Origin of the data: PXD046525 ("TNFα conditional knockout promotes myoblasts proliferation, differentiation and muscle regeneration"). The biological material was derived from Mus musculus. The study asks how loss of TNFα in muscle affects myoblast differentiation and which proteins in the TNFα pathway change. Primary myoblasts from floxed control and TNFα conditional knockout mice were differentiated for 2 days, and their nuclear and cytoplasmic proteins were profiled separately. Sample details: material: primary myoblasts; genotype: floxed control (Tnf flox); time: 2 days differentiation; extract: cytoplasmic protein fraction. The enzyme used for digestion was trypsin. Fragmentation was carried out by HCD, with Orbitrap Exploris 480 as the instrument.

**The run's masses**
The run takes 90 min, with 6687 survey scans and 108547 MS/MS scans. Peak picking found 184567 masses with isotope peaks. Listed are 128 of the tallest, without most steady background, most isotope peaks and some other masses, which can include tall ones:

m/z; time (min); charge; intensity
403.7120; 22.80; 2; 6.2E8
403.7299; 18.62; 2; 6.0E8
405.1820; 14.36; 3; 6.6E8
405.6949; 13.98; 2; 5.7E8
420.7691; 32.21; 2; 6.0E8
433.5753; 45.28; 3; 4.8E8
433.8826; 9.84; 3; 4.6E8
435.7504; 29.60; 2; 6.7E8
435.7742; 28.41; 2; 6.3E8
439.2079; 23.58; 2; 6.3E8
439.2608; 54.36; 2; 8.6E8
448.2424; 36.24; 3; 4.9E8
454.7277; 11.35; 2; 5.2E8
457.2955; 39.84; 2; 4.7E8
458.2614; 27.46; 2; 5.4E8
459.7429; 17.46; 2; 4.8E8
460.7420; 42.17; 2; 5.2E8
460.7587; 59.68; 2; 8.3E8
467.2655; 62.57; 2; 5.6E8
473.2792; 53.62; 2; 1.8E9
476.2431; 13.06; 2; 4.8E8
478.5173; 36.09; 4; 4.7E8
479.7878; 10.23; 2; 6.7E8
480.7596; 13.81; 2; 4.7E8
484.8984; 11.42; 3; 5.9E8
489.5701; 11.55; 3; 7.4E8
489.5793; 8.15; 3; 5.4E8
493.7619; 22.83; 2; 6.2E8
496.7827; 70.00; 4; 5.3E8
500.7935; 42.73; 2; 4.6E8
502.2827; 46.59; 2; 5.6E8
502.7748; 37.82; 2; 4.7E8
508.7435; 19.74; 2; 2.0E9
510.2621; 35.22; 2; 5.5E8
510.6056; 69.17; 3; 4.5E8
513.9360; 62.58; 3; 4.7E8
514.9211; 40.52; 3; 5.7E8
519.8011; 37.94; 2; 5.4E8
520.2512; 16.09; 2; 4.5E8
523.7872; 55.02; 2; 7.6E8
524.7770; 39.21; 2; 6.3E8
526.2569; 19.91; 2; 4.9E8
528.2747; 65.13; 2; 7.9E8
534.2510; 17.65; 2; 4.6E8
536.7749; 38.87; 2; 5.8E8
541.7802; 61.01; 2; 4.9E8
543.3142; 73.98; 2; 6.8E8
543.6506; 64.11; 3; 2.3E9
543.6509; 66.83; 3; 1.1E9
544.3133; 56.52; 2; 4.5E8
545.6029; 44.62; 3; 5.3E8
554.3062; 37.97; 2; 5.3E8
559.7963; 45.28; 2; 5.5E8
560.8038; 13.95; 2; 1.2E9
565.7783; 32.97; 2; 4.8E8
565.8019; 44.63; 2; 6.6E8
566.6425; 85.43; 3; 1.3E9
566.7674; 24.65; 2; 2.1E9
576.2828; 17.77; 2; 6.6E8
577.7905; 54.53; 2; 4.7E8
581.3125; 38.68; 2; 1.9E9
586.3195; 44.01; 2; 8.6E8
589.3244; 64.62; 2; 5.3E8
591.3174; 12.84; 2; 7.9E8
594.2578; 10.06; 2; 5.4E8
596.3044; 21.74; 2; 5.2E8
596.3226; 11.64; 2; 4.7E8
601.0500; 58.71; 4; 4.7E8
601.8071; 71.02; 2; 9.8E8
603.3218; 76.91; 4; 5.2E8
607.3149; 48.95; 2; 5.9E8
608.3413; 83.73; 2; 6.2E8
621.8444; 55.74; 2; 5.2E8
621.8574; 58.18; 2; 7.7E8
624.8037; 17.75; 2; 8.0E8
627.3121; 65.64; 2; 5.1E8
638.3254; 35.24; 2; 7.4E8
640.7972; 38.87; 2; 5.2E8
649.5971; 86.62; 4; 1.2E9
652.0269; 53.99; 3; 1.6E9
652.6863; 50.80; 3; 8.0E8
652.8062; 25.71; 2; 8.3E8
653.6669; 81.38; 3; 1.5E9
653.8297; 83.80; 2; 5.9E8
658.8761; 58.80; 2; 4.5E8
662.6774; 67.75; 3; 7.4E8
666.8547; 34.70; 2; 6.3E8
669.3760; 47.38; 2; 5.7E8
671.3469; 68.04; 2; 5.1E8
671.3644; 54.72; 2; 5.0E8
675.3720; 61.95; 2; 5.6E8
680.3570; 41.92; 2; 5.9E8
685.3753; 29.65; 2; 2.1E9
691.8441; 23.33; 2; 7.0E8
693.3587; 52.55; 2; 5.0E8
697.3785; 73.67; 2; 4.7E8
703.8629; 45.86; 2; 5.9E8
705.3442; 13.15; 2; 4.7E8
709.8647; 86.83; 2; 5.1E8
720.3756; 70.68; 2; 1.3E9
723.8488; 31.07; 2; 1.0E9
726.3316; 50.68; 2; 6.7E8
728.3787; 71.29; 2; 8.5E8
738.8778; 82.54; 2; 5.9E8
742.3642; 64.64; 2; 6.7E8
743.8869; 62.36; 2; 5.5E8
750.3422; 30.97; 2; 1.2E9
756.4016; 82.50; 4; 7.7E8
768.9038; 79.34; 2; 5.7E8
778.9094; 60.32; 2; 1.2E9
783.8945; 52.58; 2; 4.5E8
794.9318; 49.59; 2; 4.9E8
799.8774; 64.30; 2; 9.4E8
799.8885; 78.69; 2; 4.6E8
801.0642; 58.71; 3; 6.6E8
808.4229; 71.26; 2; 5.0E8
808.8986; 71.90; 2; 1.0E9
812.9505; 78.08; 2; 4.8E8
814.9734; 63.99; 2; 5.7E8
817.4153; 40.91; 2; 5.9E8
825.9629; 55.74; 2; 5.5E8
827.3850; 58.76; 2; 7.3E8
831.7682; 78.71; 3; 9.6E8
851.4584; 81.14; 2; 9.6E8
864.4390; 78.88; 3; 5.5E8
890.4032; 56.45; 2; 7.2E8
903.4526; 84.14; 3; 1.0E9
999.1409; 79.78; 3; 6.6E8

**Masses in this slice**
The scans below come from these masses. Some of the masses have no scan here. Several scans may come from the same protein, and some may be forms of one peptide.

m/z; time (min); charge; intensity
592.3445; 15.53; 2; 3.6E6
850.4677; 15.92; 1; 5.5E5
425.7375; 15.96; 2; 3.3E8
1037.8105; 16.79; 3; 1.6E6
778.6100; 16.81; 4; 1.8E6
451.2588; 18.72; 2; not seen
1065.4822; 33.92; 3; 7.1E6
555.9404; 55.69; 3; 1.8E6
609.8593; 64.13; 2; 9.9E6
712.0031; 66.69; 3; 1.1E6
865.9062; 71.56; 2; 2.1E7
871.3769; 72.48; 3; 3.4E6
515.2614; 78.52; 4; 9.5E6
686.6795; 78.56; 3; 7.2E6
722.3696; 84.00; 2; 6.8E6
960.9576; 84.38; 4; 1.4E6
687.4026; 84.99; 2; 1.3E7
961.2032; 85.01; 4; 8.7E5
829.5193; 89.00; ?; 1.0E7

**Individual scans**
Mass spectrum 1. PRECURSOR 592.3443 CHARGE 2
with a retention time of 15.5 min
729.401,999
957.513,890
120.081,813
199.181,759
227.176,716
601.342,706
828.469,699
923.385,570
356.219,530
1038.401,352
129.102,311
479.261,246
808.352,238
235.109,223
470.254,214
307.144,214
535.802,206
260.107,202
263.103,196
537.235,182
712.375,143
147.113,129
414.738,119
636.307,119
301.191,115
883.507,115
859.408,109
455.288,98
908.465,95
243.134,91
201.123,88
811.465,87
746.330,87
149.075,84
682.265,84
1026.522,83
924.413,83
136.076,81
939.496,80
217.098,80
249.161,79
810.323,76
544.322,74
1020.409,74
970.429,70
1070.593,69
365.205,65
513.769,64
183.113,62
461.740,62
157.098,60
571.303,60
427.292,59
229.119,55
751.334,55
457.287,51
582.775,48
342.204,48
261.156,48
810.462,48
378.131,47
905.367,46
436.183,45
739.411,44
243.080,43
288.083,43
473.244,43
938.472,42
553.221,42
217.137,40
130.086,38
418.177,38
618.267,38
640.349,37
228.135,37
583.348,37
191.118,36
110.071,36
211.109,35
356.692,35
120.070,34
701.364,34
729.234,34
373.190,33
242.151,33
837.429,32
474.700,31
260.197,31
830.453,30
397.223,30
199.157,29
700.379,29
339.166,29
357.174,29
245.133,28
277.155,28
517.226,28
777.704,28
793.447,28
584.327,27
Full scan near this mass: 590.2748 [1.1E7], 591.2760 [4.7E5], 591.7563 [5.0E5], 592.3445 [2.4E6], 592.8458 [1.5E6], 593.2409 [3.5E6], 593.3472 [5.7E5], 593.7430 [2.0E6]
Fragment ions: y1 at 147.113, y3 at 301.191, y4 at 457.287, y5 at 544.322, y6 at 601.342, y7 at 729.401, y7(2+) at 365.205, y8 at 828.469, y8(2+) at 414.738, y9 at 957.513, y9(2+) at 479.261, y10 at 1070.593, y10(2+) at 535.802, b2 at 227.176, b3 at 356.219, b4 at 455.288, b5 at 583.348, b8 at 883.507, y1-H2O at 129.102, y1-NH3 at 130.086, y7-NH3 at 712.375, y7-NH3(2+) at 356.692, y8-H2O at 810.462, y9-H2O at 939.496, y9-H2O(2+) at 470.254, a2 at 199.181, a4 at 427.292, internal-EV-CO at 201.123, internal-EV-H2O at 211.109, internal-VQ at 228.135, internal-EV at 229.119, internal-LE at 243.134, internal-LEV at 342.204
Matches: {"LLEVQGSRPGK": 0.99}
Further peaks fit a co-eluting peptide: FDDGDVTEC[Carbamidomethyl]K, 2+, precursor 593.24. Ions: b2 at 263.103, y2 at 307.144, b3 at 378.131, y3 at 436.183, y4 at 537.235, y5 at 636.307, y6 at 751.334, y7 at 808.352, y8 at 923.385, y9 at 1038.401

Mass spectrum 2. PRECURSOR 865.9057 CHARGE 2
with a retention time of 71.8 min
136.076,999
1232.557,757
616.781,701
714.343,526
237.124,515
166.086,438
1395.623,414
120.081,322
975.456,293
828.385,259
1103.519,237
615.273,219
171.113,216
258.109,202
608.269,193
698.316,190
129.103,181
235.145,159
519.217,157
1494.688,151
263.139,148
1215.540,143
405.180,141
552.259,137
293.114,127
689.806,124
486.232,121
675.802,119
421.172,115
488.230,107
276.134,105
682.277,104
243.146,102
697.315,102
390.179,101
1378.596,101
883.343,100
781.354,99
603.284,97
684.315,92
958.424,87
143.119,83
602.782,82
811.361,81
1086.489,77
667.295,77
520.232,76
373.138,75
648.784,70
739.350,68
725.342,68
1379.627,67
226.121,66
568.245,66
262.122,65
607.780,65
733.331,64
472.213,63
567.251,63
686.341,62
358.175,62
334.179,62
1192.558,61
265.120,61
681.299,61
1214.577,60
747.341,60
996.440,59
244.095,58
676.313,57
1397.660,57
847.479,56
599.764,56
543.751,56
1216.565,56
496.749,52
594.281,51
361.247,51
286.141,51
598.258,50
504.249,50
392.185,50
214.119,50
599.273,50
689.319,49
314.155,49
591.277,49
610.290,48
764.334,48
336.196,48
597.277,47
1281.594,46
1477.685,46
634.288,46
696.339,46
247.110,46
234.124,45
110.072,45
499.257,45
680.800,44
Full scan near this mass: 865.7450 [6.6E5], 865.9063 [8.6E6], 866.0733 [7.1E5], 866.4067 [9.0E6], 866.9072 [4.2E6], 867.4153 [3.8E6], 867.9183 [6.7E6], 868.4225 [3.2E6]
Fragment ions: y1 at 166.086, y2 at 237.124, y3 at 336.196, y4 at 499.257, b2 at 243.146, b3 at 358.175, b4 at 486.232, b5 at 615.273, b6 at 714.343, b7 at 828.385, b8 at 975.456, b8(2+) at 488.230, b9 at 1103.519, b9(2+) at 552.259, b10 at 1232.557, b10(2+) at 616.781, b11 at 1395.623, b11(2+) at 698.316, b12 at 1494.688, y5-H2O at 610.290, b2-NH3 at 226.121, b6-H2O at 696.339, b6-NH3 at 697.315, b7-NH3 at 811.361, b8-NH3 at 958.424, b9-NH3 at 1086.489, b9-NH3(2+) at 543.751, b10-NH3 at 1215.540, b10-H2O(2+) at 607.780, b10-NH3(2+) at 608.269, b11-NH3 at 1378.596, b11-NH3(2+) at 689.806, internal-VA-CO at 143.119, internal-VA at 171.113, internal-VN at 214.119, internal-NF-CO at 234.124, internal-YV-CO at 235.145, internal-DQ at 244.095, internal-QE at 258.109, internal-NF at 262.122, internal-YV at 263.139, internal-EY-CO at 265.120, internal-FQ at 276.134, internal-EY at 293.114, internal-YVA at 334.179, internal-DQE at 373.138, internal-NFQ at 390.179, internal-EYV at 392.185, internal-FQE at 405.180, internal-QEY at 421.172, internal-FQEY at 568.245, F immonium at 120.081, Y immonium at 136.076
Matches: {"NKDQEVNFQEYVAF": 0.99}

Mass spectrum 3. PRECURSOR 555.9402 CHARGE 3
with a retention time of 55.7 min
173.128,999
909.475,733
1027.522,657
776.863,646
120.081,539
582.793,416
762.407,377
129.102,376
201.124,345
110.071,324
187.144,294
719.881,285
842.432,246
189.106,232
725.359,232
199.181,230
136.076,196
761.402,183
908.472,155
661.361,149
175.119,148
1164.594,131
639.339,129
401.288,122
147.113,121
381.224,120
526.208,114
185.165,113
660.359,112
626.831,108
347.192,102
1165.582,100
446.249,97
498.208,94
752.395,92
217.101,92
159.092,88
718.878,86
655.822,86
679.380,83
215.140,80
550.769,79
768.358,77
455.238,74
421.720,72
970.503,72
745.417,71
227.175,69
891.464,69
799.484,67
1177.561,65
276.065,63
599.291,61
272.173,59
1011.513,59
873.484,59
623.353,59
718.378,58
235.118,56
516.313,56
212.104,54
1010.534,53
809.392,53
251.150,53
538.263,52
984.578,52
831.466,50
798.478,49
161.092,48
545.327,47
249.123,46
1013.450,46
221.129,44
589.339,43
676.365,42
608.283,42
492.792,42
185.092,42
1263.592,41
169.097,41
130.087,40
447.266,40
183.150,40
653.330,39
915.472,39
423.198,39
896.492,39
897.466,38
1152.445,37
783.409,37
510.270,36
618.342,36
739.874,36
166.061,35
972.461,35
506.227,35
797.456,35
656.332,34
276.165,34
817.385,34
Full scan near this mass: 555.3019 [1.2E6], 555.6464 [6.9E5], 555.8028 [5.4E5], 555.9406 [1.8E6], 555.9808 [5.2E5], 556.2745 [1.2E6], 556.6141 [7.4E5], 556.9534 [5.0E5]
Fragment ions: y1 at 175.119, y3 at 401.288, y4 at 516.313, y5 at 679.380, y6 at 842.432, y6(2+) at 421.720, y7 at 970.503, y8 at 1027.522, y9 at 1164.594, y9(2+) at 582.793, y10(2+) at 639.339, y12(2+) at 725.359, y13(2+) at 776.863, b2 at 217.101, y5-H2O at 661.361, y13-NH3(2+) at 768.358, a2 at 189.106, internal-CGD at 276.065, internal-GDIH at 423.198, H immonium at 110.071, Y immonium at 136.076
Matches: {"ICGDIHGQYYDLLR": 0.99}

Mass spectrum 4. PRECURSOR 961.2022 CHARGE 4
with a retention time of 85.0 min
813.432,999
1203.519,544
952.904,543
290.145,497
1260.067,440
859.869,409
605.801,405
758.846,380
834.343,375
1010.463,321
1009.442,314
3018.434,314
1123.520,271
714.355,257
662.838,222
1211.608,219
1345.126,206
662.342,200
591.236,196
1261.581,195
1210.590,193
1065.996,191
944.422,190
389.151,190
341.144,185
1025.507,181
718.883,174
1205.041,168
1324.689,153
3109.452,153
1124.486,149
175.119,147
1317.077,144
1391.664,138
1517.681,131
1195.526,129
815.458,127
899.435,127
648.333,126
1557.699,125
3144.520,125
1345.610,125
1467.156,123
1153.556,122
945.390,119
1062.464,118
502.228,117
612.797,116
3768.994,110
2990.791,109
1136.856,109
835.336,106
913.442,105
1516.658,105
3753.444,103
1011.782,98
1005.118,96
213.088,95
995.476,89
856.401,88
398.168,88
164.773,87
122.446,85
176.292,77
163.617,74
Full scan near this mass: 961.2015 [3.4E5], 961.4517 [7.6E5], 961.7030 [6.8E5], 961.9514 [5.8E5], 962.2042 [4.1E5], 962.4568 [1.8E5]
Fragment ions: y1 at 175.119, y2 at 290.145, y5 at 591.236, y7 at 834.343, y13 at 1516.658, y13(2+) at 758.846, y15(2+) at 859.869, y16(2+) at 952.904, y17(2+) at 1009.442, y18(2+) at 1065.996, y19(2+) at 1123.520, y20(2+) at 1203.519, y21(2+) at 1260.067, y23(2+) at 1345.126, y26(3+) at 1010.463, b6 at 714.355, b7 at 813.432, b9 at 1025.507, b10 at 1153.556, b11 at 1210.590, b11(2+) at 605.801, b12(2+) at 662.342, b13(2+) at 718.883, b15(2+) at 856.401, internal-PD at 213.088, internal-PDQ at 341.144, internal-LC[Carbamidomethyl]D at 389.151, internal-PDQG at 398.168, internal-LWSD at 502.228, b12(2+) isotope at 662.838
Matches: {"IMRPTDVPDQGLLC[Carbamidomethyl]DLLWSDPDKDVQGWGEN[Deamidated]DR": 0.98}

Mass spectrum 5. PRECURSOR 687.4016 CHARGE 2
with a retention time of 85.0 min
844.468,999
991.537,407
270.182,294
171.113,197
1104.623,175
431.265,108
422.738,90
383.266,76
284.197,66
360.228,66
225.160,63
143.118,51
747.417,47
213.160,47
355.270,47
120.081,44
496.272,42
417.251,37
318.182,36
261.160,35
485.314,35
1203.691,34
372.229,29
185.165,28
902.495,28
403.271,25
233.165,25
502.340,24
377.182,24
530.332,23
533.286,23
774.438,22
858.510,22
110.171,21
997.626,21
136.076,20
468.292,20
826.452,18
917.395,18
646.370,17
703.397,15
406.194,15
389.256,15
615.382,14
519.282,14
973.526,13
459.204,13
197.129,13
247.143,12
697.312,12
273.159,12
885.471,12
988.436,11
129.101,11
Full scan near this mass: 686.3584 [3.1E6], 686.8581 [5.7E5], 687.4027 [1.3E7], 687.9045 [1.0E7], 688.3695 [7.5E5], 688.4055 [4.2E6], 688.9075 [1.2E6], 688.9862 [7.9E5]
Fragment ions: y4 at 377.182, y5 at 533.286, y6 at 646.370, y7 at 747.417, y8 at 844.468, y8(2+) at 422.738, y9 at 991.537, y9(2+) at 496.272, y10 at 1104.623, y11 at 1203.691, b2 at 171.113, b3 at 270.182, b4 at 383.266, b5 at 530.332, b9 at 997.626, y8-H2O at 826.452, y9-H2O at 973.526, a2 at 143.118, a4 at 355.270, a5 at 502.340, internal-VL-CO at 185.165, internal-VL at 213.160, internal-LF-CO at 233.165, internal-LF at 261.160, internal-AVL at 284.197, internal-VLF at 360.228, internal-AVLF at 431.265, internal-PTLR at 468.292, F immonium at 120.081
Matches: {"VAVLFPTLRPGGF": 0.99}

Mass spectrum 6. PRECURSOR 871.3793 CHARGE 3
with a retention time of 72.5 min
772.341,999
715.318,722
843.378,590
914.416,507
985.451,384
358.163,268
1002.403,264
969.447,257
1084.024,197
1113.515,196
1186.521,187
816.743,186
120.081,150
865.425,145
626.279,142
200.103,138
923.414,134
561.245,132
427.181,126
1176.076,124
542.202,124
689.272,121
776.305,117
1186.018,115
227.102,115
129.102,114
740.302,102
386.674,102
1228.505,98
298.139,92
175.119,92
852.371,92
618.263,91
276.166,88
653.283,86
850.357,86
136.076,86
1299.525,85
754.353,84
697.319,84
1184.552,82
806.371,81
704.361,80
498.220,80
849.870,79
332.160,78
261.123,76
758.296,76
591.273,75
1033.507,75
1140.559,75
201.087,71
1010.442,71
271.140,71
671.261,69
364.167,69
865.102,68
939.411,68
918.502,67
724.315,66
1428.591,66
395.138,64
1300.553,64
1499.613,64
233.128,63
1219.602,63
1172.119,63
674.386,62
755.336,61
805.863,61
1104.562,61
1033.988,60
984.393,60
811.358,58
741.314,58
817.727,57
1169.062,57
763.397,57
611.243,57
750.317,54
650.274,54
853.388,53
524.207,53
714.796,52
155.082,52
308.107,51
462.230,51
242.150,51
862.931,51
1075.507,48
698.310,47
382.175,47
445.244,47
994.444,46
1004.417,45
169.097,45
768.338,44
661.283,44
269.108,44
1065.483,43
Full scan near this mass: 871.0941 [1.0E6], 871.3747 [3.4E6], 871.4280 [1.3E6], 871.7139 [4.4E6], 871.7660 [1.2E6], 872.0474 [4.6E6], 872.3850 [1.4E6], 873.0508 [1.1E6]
Fragment ions: y1 at 175.119, y4 at 561.245, y5 at 618.263, y6 at 715.318, y6(2+) at 358.163, y7 at 772.341, y7(2+) at 386.674, y8 at 843.378, y9 at 914.416, y10 at 985.451, y11 at 1113.515, y12 at 1184.552, y16(2+) at 805.863, b3 at 382.175, b4 at 542.202, b5 at 689.272, b6 at 776.305, b8 at 1002.403, b10 at 1228.505, b11 at 1299.525, b12 at 1428.591, b13 at 1499.613, b3-H2O at 364.167, b5-H2O at 671.261, b6-H2O at 758.296, b8-H2O at 984.393, a5 at 661.283, internal-GP at 155.082, internal-AQ at 200.103, internal-EA at 201.087, internal-PE at 227.102, internal-AQA at 271.140, internal-PEA at 298.139, internal-FC[Carbamidomethyl] at 308.107, internal-FSP at 332.160, internal-SFC[Carbamidomethyl] at 395.138, internal-EPEA at 427.181, internal-PEAEA at 498.220, internal-PEAEAQ at 626.279, F immonium at 120.081, y16(2+) isotope at 806.371
Matches: {"FSFC[Carbamidomethyl]FSPEPEAEAQAAAGPGPC[Carbamidomethyl]ER": 0.99}

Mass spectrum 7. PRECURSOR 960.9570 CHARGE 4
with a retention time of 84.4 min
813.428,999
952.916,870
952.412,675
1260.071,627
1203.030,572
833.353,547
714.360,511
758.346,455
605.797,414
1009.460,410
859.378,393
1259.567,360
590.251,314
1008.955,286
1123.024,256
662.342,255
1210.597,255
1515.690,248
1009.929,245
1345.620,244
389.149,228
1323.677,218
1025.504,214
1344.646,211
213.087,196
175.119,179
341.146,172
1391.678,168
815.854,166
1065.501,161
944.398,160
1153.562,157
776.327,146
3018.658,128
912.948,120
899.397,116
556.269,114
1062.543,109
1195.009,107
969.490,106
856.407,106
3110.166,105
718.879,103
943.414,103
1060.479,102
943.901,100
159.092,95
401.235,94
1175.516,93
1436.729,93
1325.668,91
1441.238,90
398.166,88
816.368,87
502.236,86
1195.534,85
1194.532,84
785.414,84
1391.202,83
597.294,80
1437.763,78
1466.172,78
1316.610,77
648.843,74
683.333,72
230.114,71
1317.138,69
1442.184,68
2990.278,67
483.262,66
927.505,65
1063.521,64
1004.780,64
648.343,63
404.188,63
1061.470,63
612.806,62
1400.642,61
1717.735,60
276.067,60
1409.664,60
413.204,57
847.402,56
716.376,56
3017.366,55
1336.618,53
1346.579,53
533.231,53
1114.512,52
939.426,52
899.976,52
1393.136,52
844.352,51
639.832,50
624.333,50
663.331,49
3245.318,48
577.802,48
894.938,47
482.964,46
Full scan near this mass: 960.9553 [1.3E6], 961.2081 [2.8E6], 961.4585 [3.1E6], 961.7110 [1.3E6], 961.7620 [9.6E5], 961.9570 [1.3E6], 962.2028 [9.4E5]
Against scan 4, the neutral mass is about 0.98 Da lighter. The peaks in common include that scan's b9, b10, b11, b11(2+), b12(2+), b13(2+), b15(2+) and y1. Shifted by that mass, divided by the ion's charge: that scan's y5 to 590.251, y7 to 833.353, y13 to 1515.690, y13(2+) to 758.346, y15(2+) to 859.378.
Fragment ions: y1 at 175.119, y3 at 404.188, y4 at 533.231, y5 at 590.251, y6 at 776.327, y7 at 833.353, y9 at 1060.479, y10 at 1175.516, y13 at 1515.690, y13(2+) at 758.346, y14(2+) at 815.854, y15 at 1717.735, y15(2+) at 859.378, y16(2+) at 952.412, y17(2+) at 1008.955, y18(2+) at 1065.501, y19(2+) at 1123.024, y20(2+) at 1203.030, y21(2+) at 1259.567, y23(2+) at 1344.646, y24(3+) at 939.426, y25(2+) at 1466.172, b3 at 401.235, b6 at 714.360, b7 at 813.428, b9 at 1025.504, b10 at 1153.562, b11 at 1210.597, b11(2+) at 605.797, b12 at 1323.677, b12(2+) at 662.342, b13 at 1436.729, b13(2+) at 718.879, b15(2+) at 856.407, b16(2+) at 912.948, b17(2+) at 969.490, b18(2+) at 1062.543, y8-H2O at 943.414, y8-NH3 at 944.398, y12-H2O at 1400.642, y16-NH3(2+) at 943.901, y19-NH3(2+) at 1114.512, y20-NH3(2+) at 1194.532, b11-NH3(2+) at 597.294, b15-H2O(2+) at 847.402, internal-PD at 213.087, internal-C[Carbamidomethyl]D at 276.067, internal-PDQ at 341.146, internal-LC[Carbamidomethyl]D at 389.149, internal-PDQG at 398.166, internal-PTDV at 413.204, internal-LLC[Carbamidomethyl]D at 502.236, internal-PDQGLL at 624.333, internal-PDKDVQ at 683.333, W immonium at 159.092, y16(2+) isotope at 952.916, y17(2+) isotope at 1009.460, y21(2+) isotope at 1260.071
Matches: {"IMRPTDVPDQGLLC[Carbamidomethyl]DLLWSDPDKDVQGWGENDR": 0.99}

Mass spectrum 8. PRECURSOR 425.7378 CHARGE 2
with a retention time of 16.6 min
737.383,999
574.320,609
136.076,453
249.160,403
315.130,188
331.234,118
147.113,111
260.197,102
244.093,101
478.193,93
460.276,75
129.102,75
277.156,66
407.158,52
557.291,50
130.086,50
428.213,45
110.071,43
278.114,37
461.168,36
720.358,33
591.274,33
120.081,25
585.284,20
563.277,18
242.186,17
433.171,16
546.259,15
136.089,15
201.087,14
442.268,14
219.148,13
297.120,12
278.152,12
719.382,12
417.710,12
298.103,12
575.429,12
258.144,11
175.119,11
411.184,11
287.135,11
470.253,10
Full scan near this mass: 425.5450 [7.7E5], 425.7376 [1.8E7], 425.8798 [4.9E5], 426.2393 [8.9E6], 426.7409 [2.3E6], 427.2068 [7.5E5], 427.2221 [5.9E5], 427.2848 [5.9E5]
Fragment ions: y1 at 147.113, y2 at 260.197, y3 at 331.234, y4 at 460.276, y5 at 574.320, y6 at 737.383, b2 at 277.156, b5 at 591.274, y1-H2O at 129.102, y1-NH3 at 130.086, y2-H2O at 242.186, y4-H2O at 442.268, y5-NH3 at 557.291, y6-NH3 at 720.358, a2 at 249.160, internal-EA at 201.087, internal-NE at 244.093, internal-YN at 278.114, internal-NEA-H2O at 297.120, internal-NEA at 315.130, internal-YNE at 407.158, internal-NEAL at 428.213, internal-YNEA at 478.193, Y immonium at 136.076
Matches: {"IYNEALK": 0.99}

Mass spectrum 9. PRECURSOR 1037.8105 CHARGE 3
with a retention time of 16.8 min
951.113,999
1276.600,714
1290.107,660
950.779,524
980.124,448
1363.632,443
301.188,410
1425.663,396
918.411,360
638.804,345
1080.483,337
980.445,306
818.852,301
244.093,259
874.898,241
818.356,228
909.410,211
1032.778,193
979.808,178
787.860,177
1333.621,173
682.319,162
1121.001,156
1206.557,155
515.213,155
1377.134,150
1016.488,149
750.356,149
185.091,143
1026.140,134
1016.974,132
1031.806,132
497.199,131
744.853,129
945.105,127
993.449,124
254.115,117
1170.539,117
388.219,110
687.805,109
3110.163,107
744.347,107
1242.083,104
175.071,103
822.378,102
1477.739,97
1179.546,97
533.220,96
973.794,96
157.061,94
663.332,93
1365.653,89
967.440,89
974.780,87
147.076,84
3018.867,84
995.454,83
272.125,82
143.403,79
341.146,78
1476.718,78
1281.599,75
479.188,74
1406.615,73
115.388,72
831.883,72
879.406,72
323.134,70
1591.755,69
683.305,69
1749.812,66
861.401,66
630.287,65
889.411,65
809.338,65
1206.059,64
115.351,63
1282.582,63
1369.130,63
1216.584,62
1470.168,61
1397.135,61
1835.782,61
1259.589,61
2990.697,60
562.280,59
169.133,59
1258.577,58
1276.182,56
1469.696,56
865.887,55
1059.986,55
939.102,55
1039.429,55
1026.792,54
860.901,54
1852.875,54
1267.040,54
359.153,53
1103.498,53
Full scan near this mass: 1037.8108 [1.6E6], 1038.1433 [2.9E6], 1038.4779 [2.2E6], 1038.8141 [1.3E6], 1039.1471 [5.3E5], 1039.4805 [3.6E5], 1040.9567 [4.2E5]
Fragment ions: y3 at 301.188, y4 at 388.219, y6 at 562.280, y7 at 663.332, y8 at 750.356, y9 at 879.406, y10 at 993.449, y11 at 1080.483, y12 at 1179.546, y13 at 1276.600, y13(2+) at 638.804, y14 at 1363.632, y14(2+) at 682.319, y15 at 1476.718, y16 at 1591.755, y20(2+) at 995.454, y22(2+) at 1121.001, y23(2+) at 1170.539, y24(2+) at 1206.059, y26(2+) at 1290.107, y27(2+) at 1333.621, y28(2+) at 1377.134, y29(2+) at 1425.663, y29(3+) at 950.779, b2 at 175.071, b4 at 359.153, b6 at 533.220, b13 at 1259.589, b13(2+) at 630.287, b17(2+) at 818.356, b18(2+) at 874.898, b19(2+) at 918.411, b22(2+) at 1059.986, y9-H2O at 861.401, y13-H2O at 1258.577, y16-NH3(2+) at 787.860, y26-NH3(2+) at 1281.599, b2-H2O at 157.061, b3-H2O at 244.093, b4-H2O at 341.146, b6-H2O at 515.213, b8-H2O at 683.305, b11-H2O at 967.440, b17-H2O(2+) at 809.338, b18-H2O(2+) at 865.887, b19-H2O(2+) at 909.410, a2 at 147.076, p-H2O(3+) at 1031.806, internal-SP at 185.091, internal-SSP-H2O at 254.115, internal-SSP at 272.125, b17(2+) isotope at 818.852, y29(3+) isotope at 951.113, y24(2+) isotope at 1206.557
Matches: {"SSSPSSPAAVNHHSSSDISPVSNESTSSSPGK": 0.99}

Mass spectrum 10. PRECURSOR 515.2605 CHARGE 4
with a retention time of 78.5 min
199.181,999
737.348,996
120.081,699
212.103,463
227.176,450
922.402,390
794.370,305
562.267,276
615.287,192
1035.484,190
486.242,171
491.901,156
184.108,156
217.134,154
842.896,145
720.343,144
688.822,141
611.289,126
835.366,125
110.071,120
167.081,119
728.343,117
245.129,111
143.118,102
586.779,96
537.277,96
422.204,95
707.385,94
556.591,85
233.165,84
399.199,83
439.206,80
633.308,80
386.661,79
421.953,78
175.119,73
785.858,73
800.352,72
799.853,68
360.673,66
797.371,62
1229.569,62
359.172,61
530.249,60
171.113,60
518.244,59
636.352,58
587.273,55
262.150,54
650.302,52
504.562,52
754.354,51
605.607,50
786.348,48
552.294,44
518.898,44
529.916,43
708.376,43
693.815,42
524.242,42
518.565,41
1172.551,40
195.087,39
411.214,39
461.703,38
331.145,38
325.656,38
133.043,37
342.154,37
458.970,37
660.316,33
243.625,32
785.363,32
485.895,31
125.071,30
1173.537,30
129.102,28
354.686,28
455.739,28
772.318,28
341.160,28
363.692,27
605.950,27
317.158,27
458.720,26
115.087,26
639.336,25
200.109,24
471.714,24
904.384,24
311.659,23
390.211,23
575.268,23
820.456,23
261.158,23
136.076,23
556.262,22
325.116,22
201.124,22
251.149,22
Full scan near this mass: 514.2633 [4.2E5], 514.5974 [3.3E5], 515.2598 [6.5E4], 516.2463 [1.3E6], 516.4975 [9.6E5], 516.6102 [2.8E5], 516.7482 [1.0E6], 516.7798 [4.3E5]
Fragment ions: y1 at 175.119, y2 at 262.150, y3(2+) at 200.109, y4 at 486.242, y4(2+) at 243.625, y5 at 633.308, y5(2+) at 317.158, y6 at 720.343, y6(2+) at 360.673, y7 at 835.366, y8 at 922.402, y8(2+) at 461.703, y9 at 1035.484, y9(2+) at 518.244, y10 at 1172.551, y10(2+) at 586.779, y11 at 1229.569, y11(2+) at 615.287, y12(2+) at 688.822, y13(2+) at 737.348, y13(3+) at 491.901, y14(2+) at 794.370, y14(3+) at 529.916, y15(2+) at 842.896, y15(3+) at 562.267, y15(4+) at 421.953, y16(3+) at 611.289, y16(4+) at 458.720, b2 at 227.176, y8-H2O at 904.384, y13-H2O(2+) at 728.343, y14-H2O(2+) at 785.363, y14-NH3(2+) at 785.858, a2 at 199.181, internal-PN-CO at 184.108, internal-GH at 195.087, internal-LS at 201.124, internal-PN at 212.103, internal-FP-CO at 217.134, internal-IF-CO at 233.165, internal-FP at 245.129, internal-HL at 251.149, internal-IF at 261.158, internal-FGH at 342.154, internal-FPN at 359.172, internal-PFGH at 439.206, internal-PFGHL at 552.294, internal-PNPFGH at 650.302, H immonium at 110.071, F immonium at 120.081, y15(4+) isotope at 422.204, y16(4+) isotope at 458.970, y14(3+) isotope at 530.249
Matches: {"LIFPNPFGHLSDSFSHSR": 0.99}

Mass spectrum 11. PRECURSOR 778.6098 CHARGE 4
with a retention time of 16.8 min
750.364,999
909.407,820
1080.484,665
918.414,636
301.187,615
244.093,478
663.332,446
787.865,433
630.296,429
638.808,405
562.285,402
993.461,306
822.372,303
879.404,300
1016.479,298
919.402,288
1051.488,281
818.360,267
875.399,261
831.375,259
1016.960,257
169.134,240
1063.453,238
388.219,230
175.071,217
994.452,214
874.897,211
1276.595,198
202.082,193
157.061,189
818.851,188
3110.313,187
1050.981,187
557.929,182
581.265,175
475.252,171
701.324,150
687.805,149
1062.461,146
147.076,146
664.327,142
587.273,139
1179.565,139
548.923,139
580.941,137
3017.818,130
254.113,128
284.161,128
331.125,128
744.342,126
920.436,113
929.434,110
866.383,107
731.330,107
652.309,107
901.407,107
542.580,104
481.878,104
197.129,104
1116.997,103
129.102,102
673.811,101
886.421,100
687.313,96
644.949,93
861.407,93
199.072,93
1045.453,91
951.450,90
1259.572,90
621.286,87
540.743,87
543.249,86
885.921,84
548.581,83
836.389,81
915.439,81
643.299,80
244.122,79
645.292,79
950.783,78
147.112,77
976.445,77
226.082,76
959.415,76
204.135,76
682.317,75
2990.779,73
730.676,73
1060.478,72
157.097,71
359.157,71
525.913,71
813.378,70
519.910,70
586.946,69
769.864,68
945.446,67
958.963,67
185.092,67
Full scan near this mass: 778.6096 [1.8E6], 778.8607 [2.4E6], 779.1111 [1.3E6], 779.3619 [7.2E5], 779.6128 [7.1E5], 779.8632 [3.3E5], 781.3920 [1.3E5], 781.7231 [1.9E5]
Same neutral mass as scan 9, in a different charge state and at about the same time. The peaks in common include scan 9's y9, y10, y11, y12, y13, y13(2+), y14(2+) and y29(3+).
Fragment ions: y1 at 147.112, y2 at 204.135, y3 at 301.187, y4 at 388.219, y5 at 475.252, y6 at 562.285, y7 at 663.332, y8 at 750.364, y9 at 879.404, y10 at 993.461, y11 at 1080.484, y11(2+) at 540.743, y12 at 1179.565, y13 at 1276.595, y13(2+) at 638.808, y14(2+) at 682.317, y29(3+) at 950.783, b2 at 175.071, b4 at 359.157, b13 at 1259.572, b13(2+) at 630.296, b14(2+) at 673.811, b17(2+) at 818.360, b18(2+) at 874.897, b19(2+) at 918.414, b20(3+) at 644.949, b21(2+) at 1016.479, b23(2+) at 1116.997, y1-H2O at 129.102, y3-NH3 at 284.161, y9-H2O at 861.407, y11-H2O at 1062.461, y11-NH3 at 1063.453, y12-H2O(2+) at 581.265, y16-NH3(2+) at 787.865, y17-NH3(2+) at 831.375, b2-H2O at 157.061, b3-H2O at 244.093, b13-H2O(2+) at 621.286, b18-NH3(2+) at 866.383, b19-H2O(2+) at 909.407, b22-H2O(2+) at 1050.981, b22-NH3(2+) at 1051.488, a2 at 147.076, internal-SP-CO at 157.097, internal-PV-CO at 169.134, internal-SP at 185.092, internal-PV at 197.129, internal-SN at 202.082, internal-SNE at 331.125, b18(2+) isotope at 875.399
Matches: {"SSSPSSPAAVNHHSSSDISPVSNESTSSSPGK": 0.99}

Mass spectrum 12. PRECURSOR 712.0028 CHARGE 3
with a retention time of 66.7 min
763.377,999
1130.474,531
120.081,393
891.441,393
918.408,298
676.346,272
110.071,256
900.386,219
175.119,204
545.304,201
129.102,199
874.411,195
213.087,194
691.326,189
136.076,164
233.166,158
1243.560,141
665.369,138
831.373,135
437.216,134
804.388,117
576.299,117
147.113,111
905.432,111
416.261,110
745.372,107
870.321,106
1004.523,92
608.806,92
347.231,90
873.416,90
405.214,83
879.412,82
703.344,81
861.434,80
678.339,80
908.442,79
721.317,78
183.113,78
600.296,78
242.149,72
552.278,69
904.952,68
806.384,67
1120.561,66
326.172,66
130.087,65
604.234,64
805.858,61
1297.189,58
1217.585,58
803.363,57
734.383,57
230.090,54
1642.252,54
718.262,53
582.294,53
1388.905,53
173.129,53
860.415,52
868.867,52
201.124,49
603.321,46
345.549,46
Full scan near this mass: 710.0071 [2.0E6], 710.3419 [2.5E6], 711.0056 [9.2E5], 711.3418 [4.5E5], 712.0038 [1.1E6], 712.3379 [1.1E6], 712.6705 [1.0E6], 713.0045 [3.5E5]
Fragment ions: y1 at 175.119, y3 at 416.261, y4 at 545.304, y5 at 676.346, y6 at 763.377, y7 at 891.441, y8 at 1004.523, y10(2+) at 608.806, b5 at 604.234, b8 at 831.373, b9 at 918.408, b11 at 1130.474, b12 at 1243.560, y6-H2O at 745.372, y7-H2O at 873.416, y7-NH3 at 874.411, y7-H2O(2+) at 437.216, y10-NH3(2+) at 600.296, b9-H2O at 900.386, b14-NH3(2+) at 721.317, a2 at 233.166, internal-LS-CO at 173.129, internal-LS-H2O at 183.113, internal-LS at 201.124, internal-PD at 213.087, internal-LQ at 242.149, internal-PDL at 326.172, H immonium at 110.071, F immonium at 120.081
Matches: {"IFCCHGGLSPDLQSMEQIR": 0.99}

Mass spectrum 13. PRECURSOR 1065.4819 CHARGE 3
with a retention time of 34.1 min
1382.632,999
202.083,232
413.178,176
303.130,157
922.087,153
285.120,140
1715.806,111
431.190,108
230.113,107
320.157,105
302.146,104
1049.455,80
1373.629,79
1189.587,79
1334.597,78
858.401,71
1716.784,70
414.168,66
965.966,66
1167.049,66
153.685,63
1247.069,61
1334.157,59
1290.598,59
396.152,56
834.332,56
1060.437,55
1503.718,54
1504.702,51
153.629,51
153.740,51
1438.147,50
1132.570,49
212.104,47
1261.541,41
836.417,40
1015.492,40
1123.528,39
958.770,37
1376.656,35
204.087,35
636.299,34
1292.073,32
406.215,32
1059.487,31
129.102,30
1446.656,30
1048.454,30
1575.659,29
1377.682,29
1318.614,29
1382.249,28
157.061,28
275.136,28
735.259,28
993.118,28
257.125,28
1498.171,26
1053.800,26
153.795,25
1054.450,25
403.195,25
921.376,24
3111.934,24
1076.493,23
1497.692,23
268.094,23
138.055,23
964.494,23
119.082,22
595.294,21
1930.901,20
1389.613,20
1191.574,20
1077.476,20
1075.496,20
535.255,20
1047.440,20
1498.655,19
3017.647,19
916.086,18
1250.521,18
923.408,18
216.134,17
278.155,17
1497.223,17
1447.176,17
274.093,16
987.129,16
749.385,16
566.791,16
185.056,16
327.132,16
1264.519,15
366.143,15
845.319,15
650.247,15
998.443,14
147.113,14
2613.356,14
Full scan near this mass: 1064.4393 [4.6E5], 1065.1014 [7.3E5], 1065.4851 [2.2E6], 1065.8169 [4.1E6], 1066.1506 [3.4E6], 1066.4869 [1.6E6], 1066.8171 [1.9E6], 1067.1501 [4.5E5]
Fragment ions: y1 at 147.113, y2 at 278.155, y3 at 406.215, y4 at 535.255, y5 at 636.299, y6 at 749.385, y7 at 836.417, y8 at 964.494, y10 at 1132.570, y10(2+) at 566.791, y11 at 1189.587, y11(2+) at 595.294, y12 at 1318.614, y15 at 1503.718, y17 at 1715.806, y17(2+) at 858.401, y19 at 1930.901, y19(2+) at 965.966, y20(2+) at 1015.492, y22(2+) at 1123.528, y23(2+) at 1167.049, y24(2+) at 1247.069, y25(2+) at 1290.598, y27(2+) at 1382.632, y28(2+) at 1446.656, b2 at 202.083, b3 at 303.130, b4 at 431.190, b12 at 1264.519, y1-H2O at 129.102, y27-H2O(2+) at 1373.629, y28-NH3(2+) at 1438.147, b2-NH3 at 185.056, b3-H2O at 285.120, b4-H2O at 413.178, b4-NH3 at 414.168, b8-NH3 at 845.319, a3 at 275.136, a4 at 403.195, p-H2O(3+) at 1059.487, internal-TQ-H2O at 212.104, internal-SK at 216.134, internal-TQ at 230.113
Matches: {"SNTQPSSC[Carbamidomethyl]SSEVSKPDGAGEGPAQSLTEQMK": 0.99}

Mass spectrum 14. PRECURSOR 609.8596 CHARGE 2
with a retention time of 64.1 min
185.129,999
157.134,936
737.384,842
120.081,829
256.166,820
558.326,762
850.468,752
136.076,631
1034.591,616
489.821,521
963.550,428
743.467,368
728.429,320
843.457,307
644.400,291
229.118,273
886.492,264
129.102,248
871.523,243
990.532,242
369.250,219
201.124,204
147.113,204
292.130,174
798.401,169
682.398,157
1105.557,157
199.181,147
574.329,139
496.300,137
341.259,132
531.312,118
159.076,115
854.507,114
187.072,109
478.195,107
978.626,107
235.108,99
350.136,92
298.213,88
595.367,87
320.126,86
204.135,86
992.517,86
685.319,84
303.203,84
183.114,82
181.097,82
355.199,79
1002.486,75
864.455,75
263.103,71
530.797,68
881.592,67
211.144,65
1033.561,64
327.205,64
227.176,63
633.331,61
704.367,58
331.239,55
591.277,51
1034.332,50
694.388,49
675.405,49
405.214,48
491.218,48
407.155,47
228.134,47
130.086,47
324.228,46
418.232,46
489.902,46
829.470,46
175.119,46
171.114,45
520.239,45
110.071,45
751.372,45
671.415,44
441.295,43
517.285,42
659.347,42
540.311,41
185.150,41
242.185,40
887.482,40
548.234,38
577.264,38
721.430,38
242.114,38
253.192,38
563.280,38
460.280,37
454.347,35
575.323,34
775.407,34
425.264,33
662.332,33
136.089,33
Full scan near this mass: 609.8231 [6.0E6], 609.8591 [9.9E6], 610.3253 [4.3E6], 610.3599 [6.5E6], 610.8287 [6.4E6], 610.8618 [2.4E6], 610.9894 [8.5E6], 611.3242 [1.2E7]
Relative to scan 8, the neutral mass is about 368.24 Da heavier. The peaks in common include that scan's y1, y4 and y6.
Fragment ions: y1 at 147.113, y4 at 460.280, y6 at 737.384, y7 at 850.468, y8 at 963.550, y9 at 1034.591, b2 at 185.129, b3 at 256.166, b4 at 369.250, y1-H2O at 129.102, y1-NH3 at 130.086, y2-H2O at 242.185, a2 at 157.134, internal-LI-CO at 199.181, internal-LI at 227.176, internal-LAL at 298.213, internal-YNE at 407.155, internal-YNEA at 478.195, internal-IYNE at 520.239, Y immonium at 136.076
Matches: {"ALALIYNEALK": 0.99}

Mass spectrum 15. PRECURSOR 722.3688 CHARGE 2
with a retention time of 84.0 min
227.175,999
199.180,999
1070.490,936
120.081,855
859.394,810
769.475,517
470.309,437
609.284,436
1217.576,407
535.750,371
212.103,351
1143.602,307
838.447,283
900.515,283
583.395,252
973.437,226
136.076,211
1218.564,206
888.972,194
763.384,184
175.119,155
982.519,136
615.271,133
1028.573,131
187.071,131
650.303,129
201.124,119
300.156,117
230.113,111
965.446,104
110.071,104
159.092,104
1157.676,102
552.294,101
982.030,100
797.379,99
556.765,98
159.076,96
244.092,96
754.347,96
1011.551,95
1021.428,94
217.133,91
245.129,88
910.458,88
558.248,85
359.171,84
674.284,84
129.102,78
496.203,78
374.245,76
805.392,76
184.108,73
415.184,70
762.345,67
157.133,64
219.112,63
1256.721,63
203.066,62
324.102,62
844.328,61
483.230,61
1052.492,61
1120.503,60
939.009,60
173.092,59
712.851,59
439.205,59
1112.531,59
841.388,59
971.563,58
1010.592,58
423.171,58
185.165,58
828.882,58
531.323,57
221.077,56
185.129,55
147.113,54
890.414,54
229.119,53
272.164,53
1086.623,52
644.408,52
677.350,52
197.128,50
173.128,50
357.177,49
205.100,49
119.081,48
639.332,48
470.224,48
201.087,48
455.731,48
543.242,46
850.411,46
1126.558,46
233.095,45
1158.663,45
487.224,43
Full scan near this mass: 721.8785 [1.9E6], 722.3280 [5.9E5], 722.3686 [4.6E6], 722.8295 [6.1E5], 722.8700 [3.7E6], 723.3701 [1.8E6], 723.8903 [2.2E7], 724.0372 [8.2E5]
Relative to scan 10, the neutral mass is about 614.29 Da lighter. The peaks in common include that scan's b2. Moved by the same mass, divided by the ion's charge: that scan's y7 to 221.077 (y2 here), y10 to 558.248 (y5 here), y11 to 615.271 (y6 here), y14(2+) to 487.224 (y9(2+) here), y15(2+) to 535.750 (y10(2+) here).
Fragment ions: y2 at 221.077, y5 at 558.248, y6 at 615.271, y7 at 762.345, y8 at 859.394, y9 at 973.437, y9(2+) at 487.224, y10 at 1070.490, y10(2+) at 535.750, y11 at 1217.576, y11(2+) at 609.284, b2 at 227.175, b3 at 374.245, y2-H2O at 203.066, y8-H2O at 841.388, y10-H2O at 1052.492, a2 at 199.180, internal-LS-CO at 173.128, internal-PN-CO at 184.108, internal-LS at 201.124, internal-PN at 212.103, internal-FP-CO at 217.133, internal-FP at 245.129, internal-FPN at 359.171, internal-PFGHL at 552.294, internal-PNPFGH at 650.303, H immonium at 110.071, F immonium at 120.081
Matches: {"LIFPNPFGHLSDS": 0.99}

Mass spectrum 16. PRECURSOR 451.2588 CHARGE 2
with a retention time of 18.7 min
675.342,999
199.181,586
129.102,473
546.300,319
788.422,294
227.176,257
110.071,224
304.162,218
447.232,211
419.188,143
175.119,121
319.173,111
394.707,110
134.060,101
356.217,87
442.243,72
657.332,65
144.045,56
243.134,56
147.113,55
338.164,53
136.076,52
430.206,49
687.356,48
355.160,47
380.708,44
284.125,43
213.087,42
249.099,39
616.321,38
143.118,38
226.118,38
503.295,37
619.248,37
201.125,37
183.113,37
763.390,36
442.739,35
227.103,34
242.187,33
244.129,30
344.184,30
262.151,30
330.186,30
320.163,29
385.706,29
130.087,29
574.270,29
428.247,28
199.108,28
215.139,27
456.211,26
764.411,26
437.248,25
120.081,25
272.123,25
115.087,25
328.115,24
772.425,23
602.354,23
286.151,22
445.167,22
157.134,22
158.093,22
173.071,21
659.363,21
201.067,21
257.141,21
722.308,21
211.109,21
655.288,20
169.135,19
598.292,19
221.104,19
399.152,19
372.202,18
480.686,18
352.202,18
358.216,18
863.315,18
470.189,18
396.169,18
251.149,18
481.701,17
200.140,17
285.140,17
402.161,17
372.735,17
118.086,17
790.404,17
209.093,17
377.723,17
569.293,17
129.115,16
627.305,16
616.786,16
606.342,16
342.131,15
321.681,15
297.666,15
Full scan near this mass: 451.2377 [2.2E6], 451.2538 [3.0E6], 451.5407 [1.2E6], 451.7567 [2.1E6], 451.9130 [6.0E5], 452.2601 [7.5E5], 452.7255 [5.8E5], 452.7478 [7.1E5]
Against scan 1, this peptide measures about 282.17 Da lighter. Shared peaks include scan 1's b2 and b3. Moved by the same mass: scan 1's y4 to 175.119 (y1 here), y5 to 262.151 (y2 here), y6 to 319.173 (y3 here), y7 to 447.232 (y4 here), y8 to 546.300 (y5 here).
Fragment ions: y1 at 175.119, y2 at 262.151, y3 at 319.173, y4 at 447.232, y5 at 546.300, y6 at 675.342, y7 at 788.422, b2 at 227.176, b3 at 356.217, y1-NH3 at 158.093, y4-NH3 at 430.206, y6-H2O at 657.332, a2 at 199.181, internal-LE-CO at 215.139, internal-LE at 243.134, R immonium at 129.115
Matches: {"LLEVQGSR": 0.99}

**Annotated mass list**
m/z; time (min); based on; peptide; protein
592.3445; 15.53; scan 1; LLEVQGSRPGK; Ppp1ca
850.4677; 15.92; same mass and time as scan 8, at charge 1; IYNEALK; S100a6
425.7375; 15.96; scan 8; IYNEALK; S100a6
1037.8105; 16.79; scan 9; SSSPSSPAAVNHHSSSDISPVSNESTSSSPGK; Pex14
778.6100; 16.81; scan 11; SSSPSSPAAVNHHSSSDISPVSNESTSSSPGK; Pex14
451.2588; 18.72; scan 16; LLEVQGSR; Ppp1ca
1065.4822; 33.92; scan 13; SNTQPSSC[Carbamidomethyl]SSEVSKPDGAGEGPAQSLTEQMK; Sqstm1
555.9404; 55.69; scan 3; ICGDIHGQYYDLLR; Ppp1ca (or a close relative)
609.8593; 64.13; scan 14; ALALIYNEALK; S100a6
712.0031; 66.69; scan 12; IFCCHGGLSPDLQSMEQIR; Ppp1ca (or a close relative)
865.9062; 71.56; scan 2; NKDQEVNFQEYVAF; S100a6
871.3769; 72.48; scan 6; FSFC[Carbamidomethyl]FSPEPEAEAQAAAGPGPC[Carbamidomethyl]ER; Sqstm1
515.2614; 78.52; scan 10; LIFPNPFGHLSDSFSHSR; Sqstm1
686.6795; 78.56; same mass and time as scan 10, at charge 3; LIFPNPFGHLSDSFSHSR; Sqstm1
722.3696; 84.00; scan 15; LIFPNPFGHLSDS; Sqstm1
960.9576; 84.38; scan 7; IMRPTDVPDQGLLC[Carbamidomethyl]DLLWSDPDKDVQGWGENDR; Ppp1ca
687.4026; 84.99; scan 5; VAVLFPTLRPGGF; Sqstm1
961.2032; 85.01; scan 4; IMRPTDVPDQGLLC[Carbamidomethyl]DLLWSDPDKDVQGWGEN[Deamidated]DR; Ppp1ca
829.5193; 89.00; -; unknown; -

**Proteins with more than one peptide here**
- Scans 1, 3, 4, 7, 12 and 16: 5 peptides of Serine/threonine-protein phosphatase PP1-alpha catalytic subunit (Ppp1ca, P62137). These scans cover residues 16-26, 61-74, 169-187 and 189-221 of its 330 residues. 2 of the peptides could also come from a close relative.
- Scans 2, 8 and 14: 3 peptides of Protein S100-A6 (S100a6, P14069). These scans cover residues 63-76 and 79-89 of its 89 residues.
- Scans 5, 6, 10, 13 and 15: 5 peptides of Sequestosome-1 (Sqstm1, Q64337). These scans cover residues 23-46, 51-63, 166-183 and 284-314 of its 442 residues.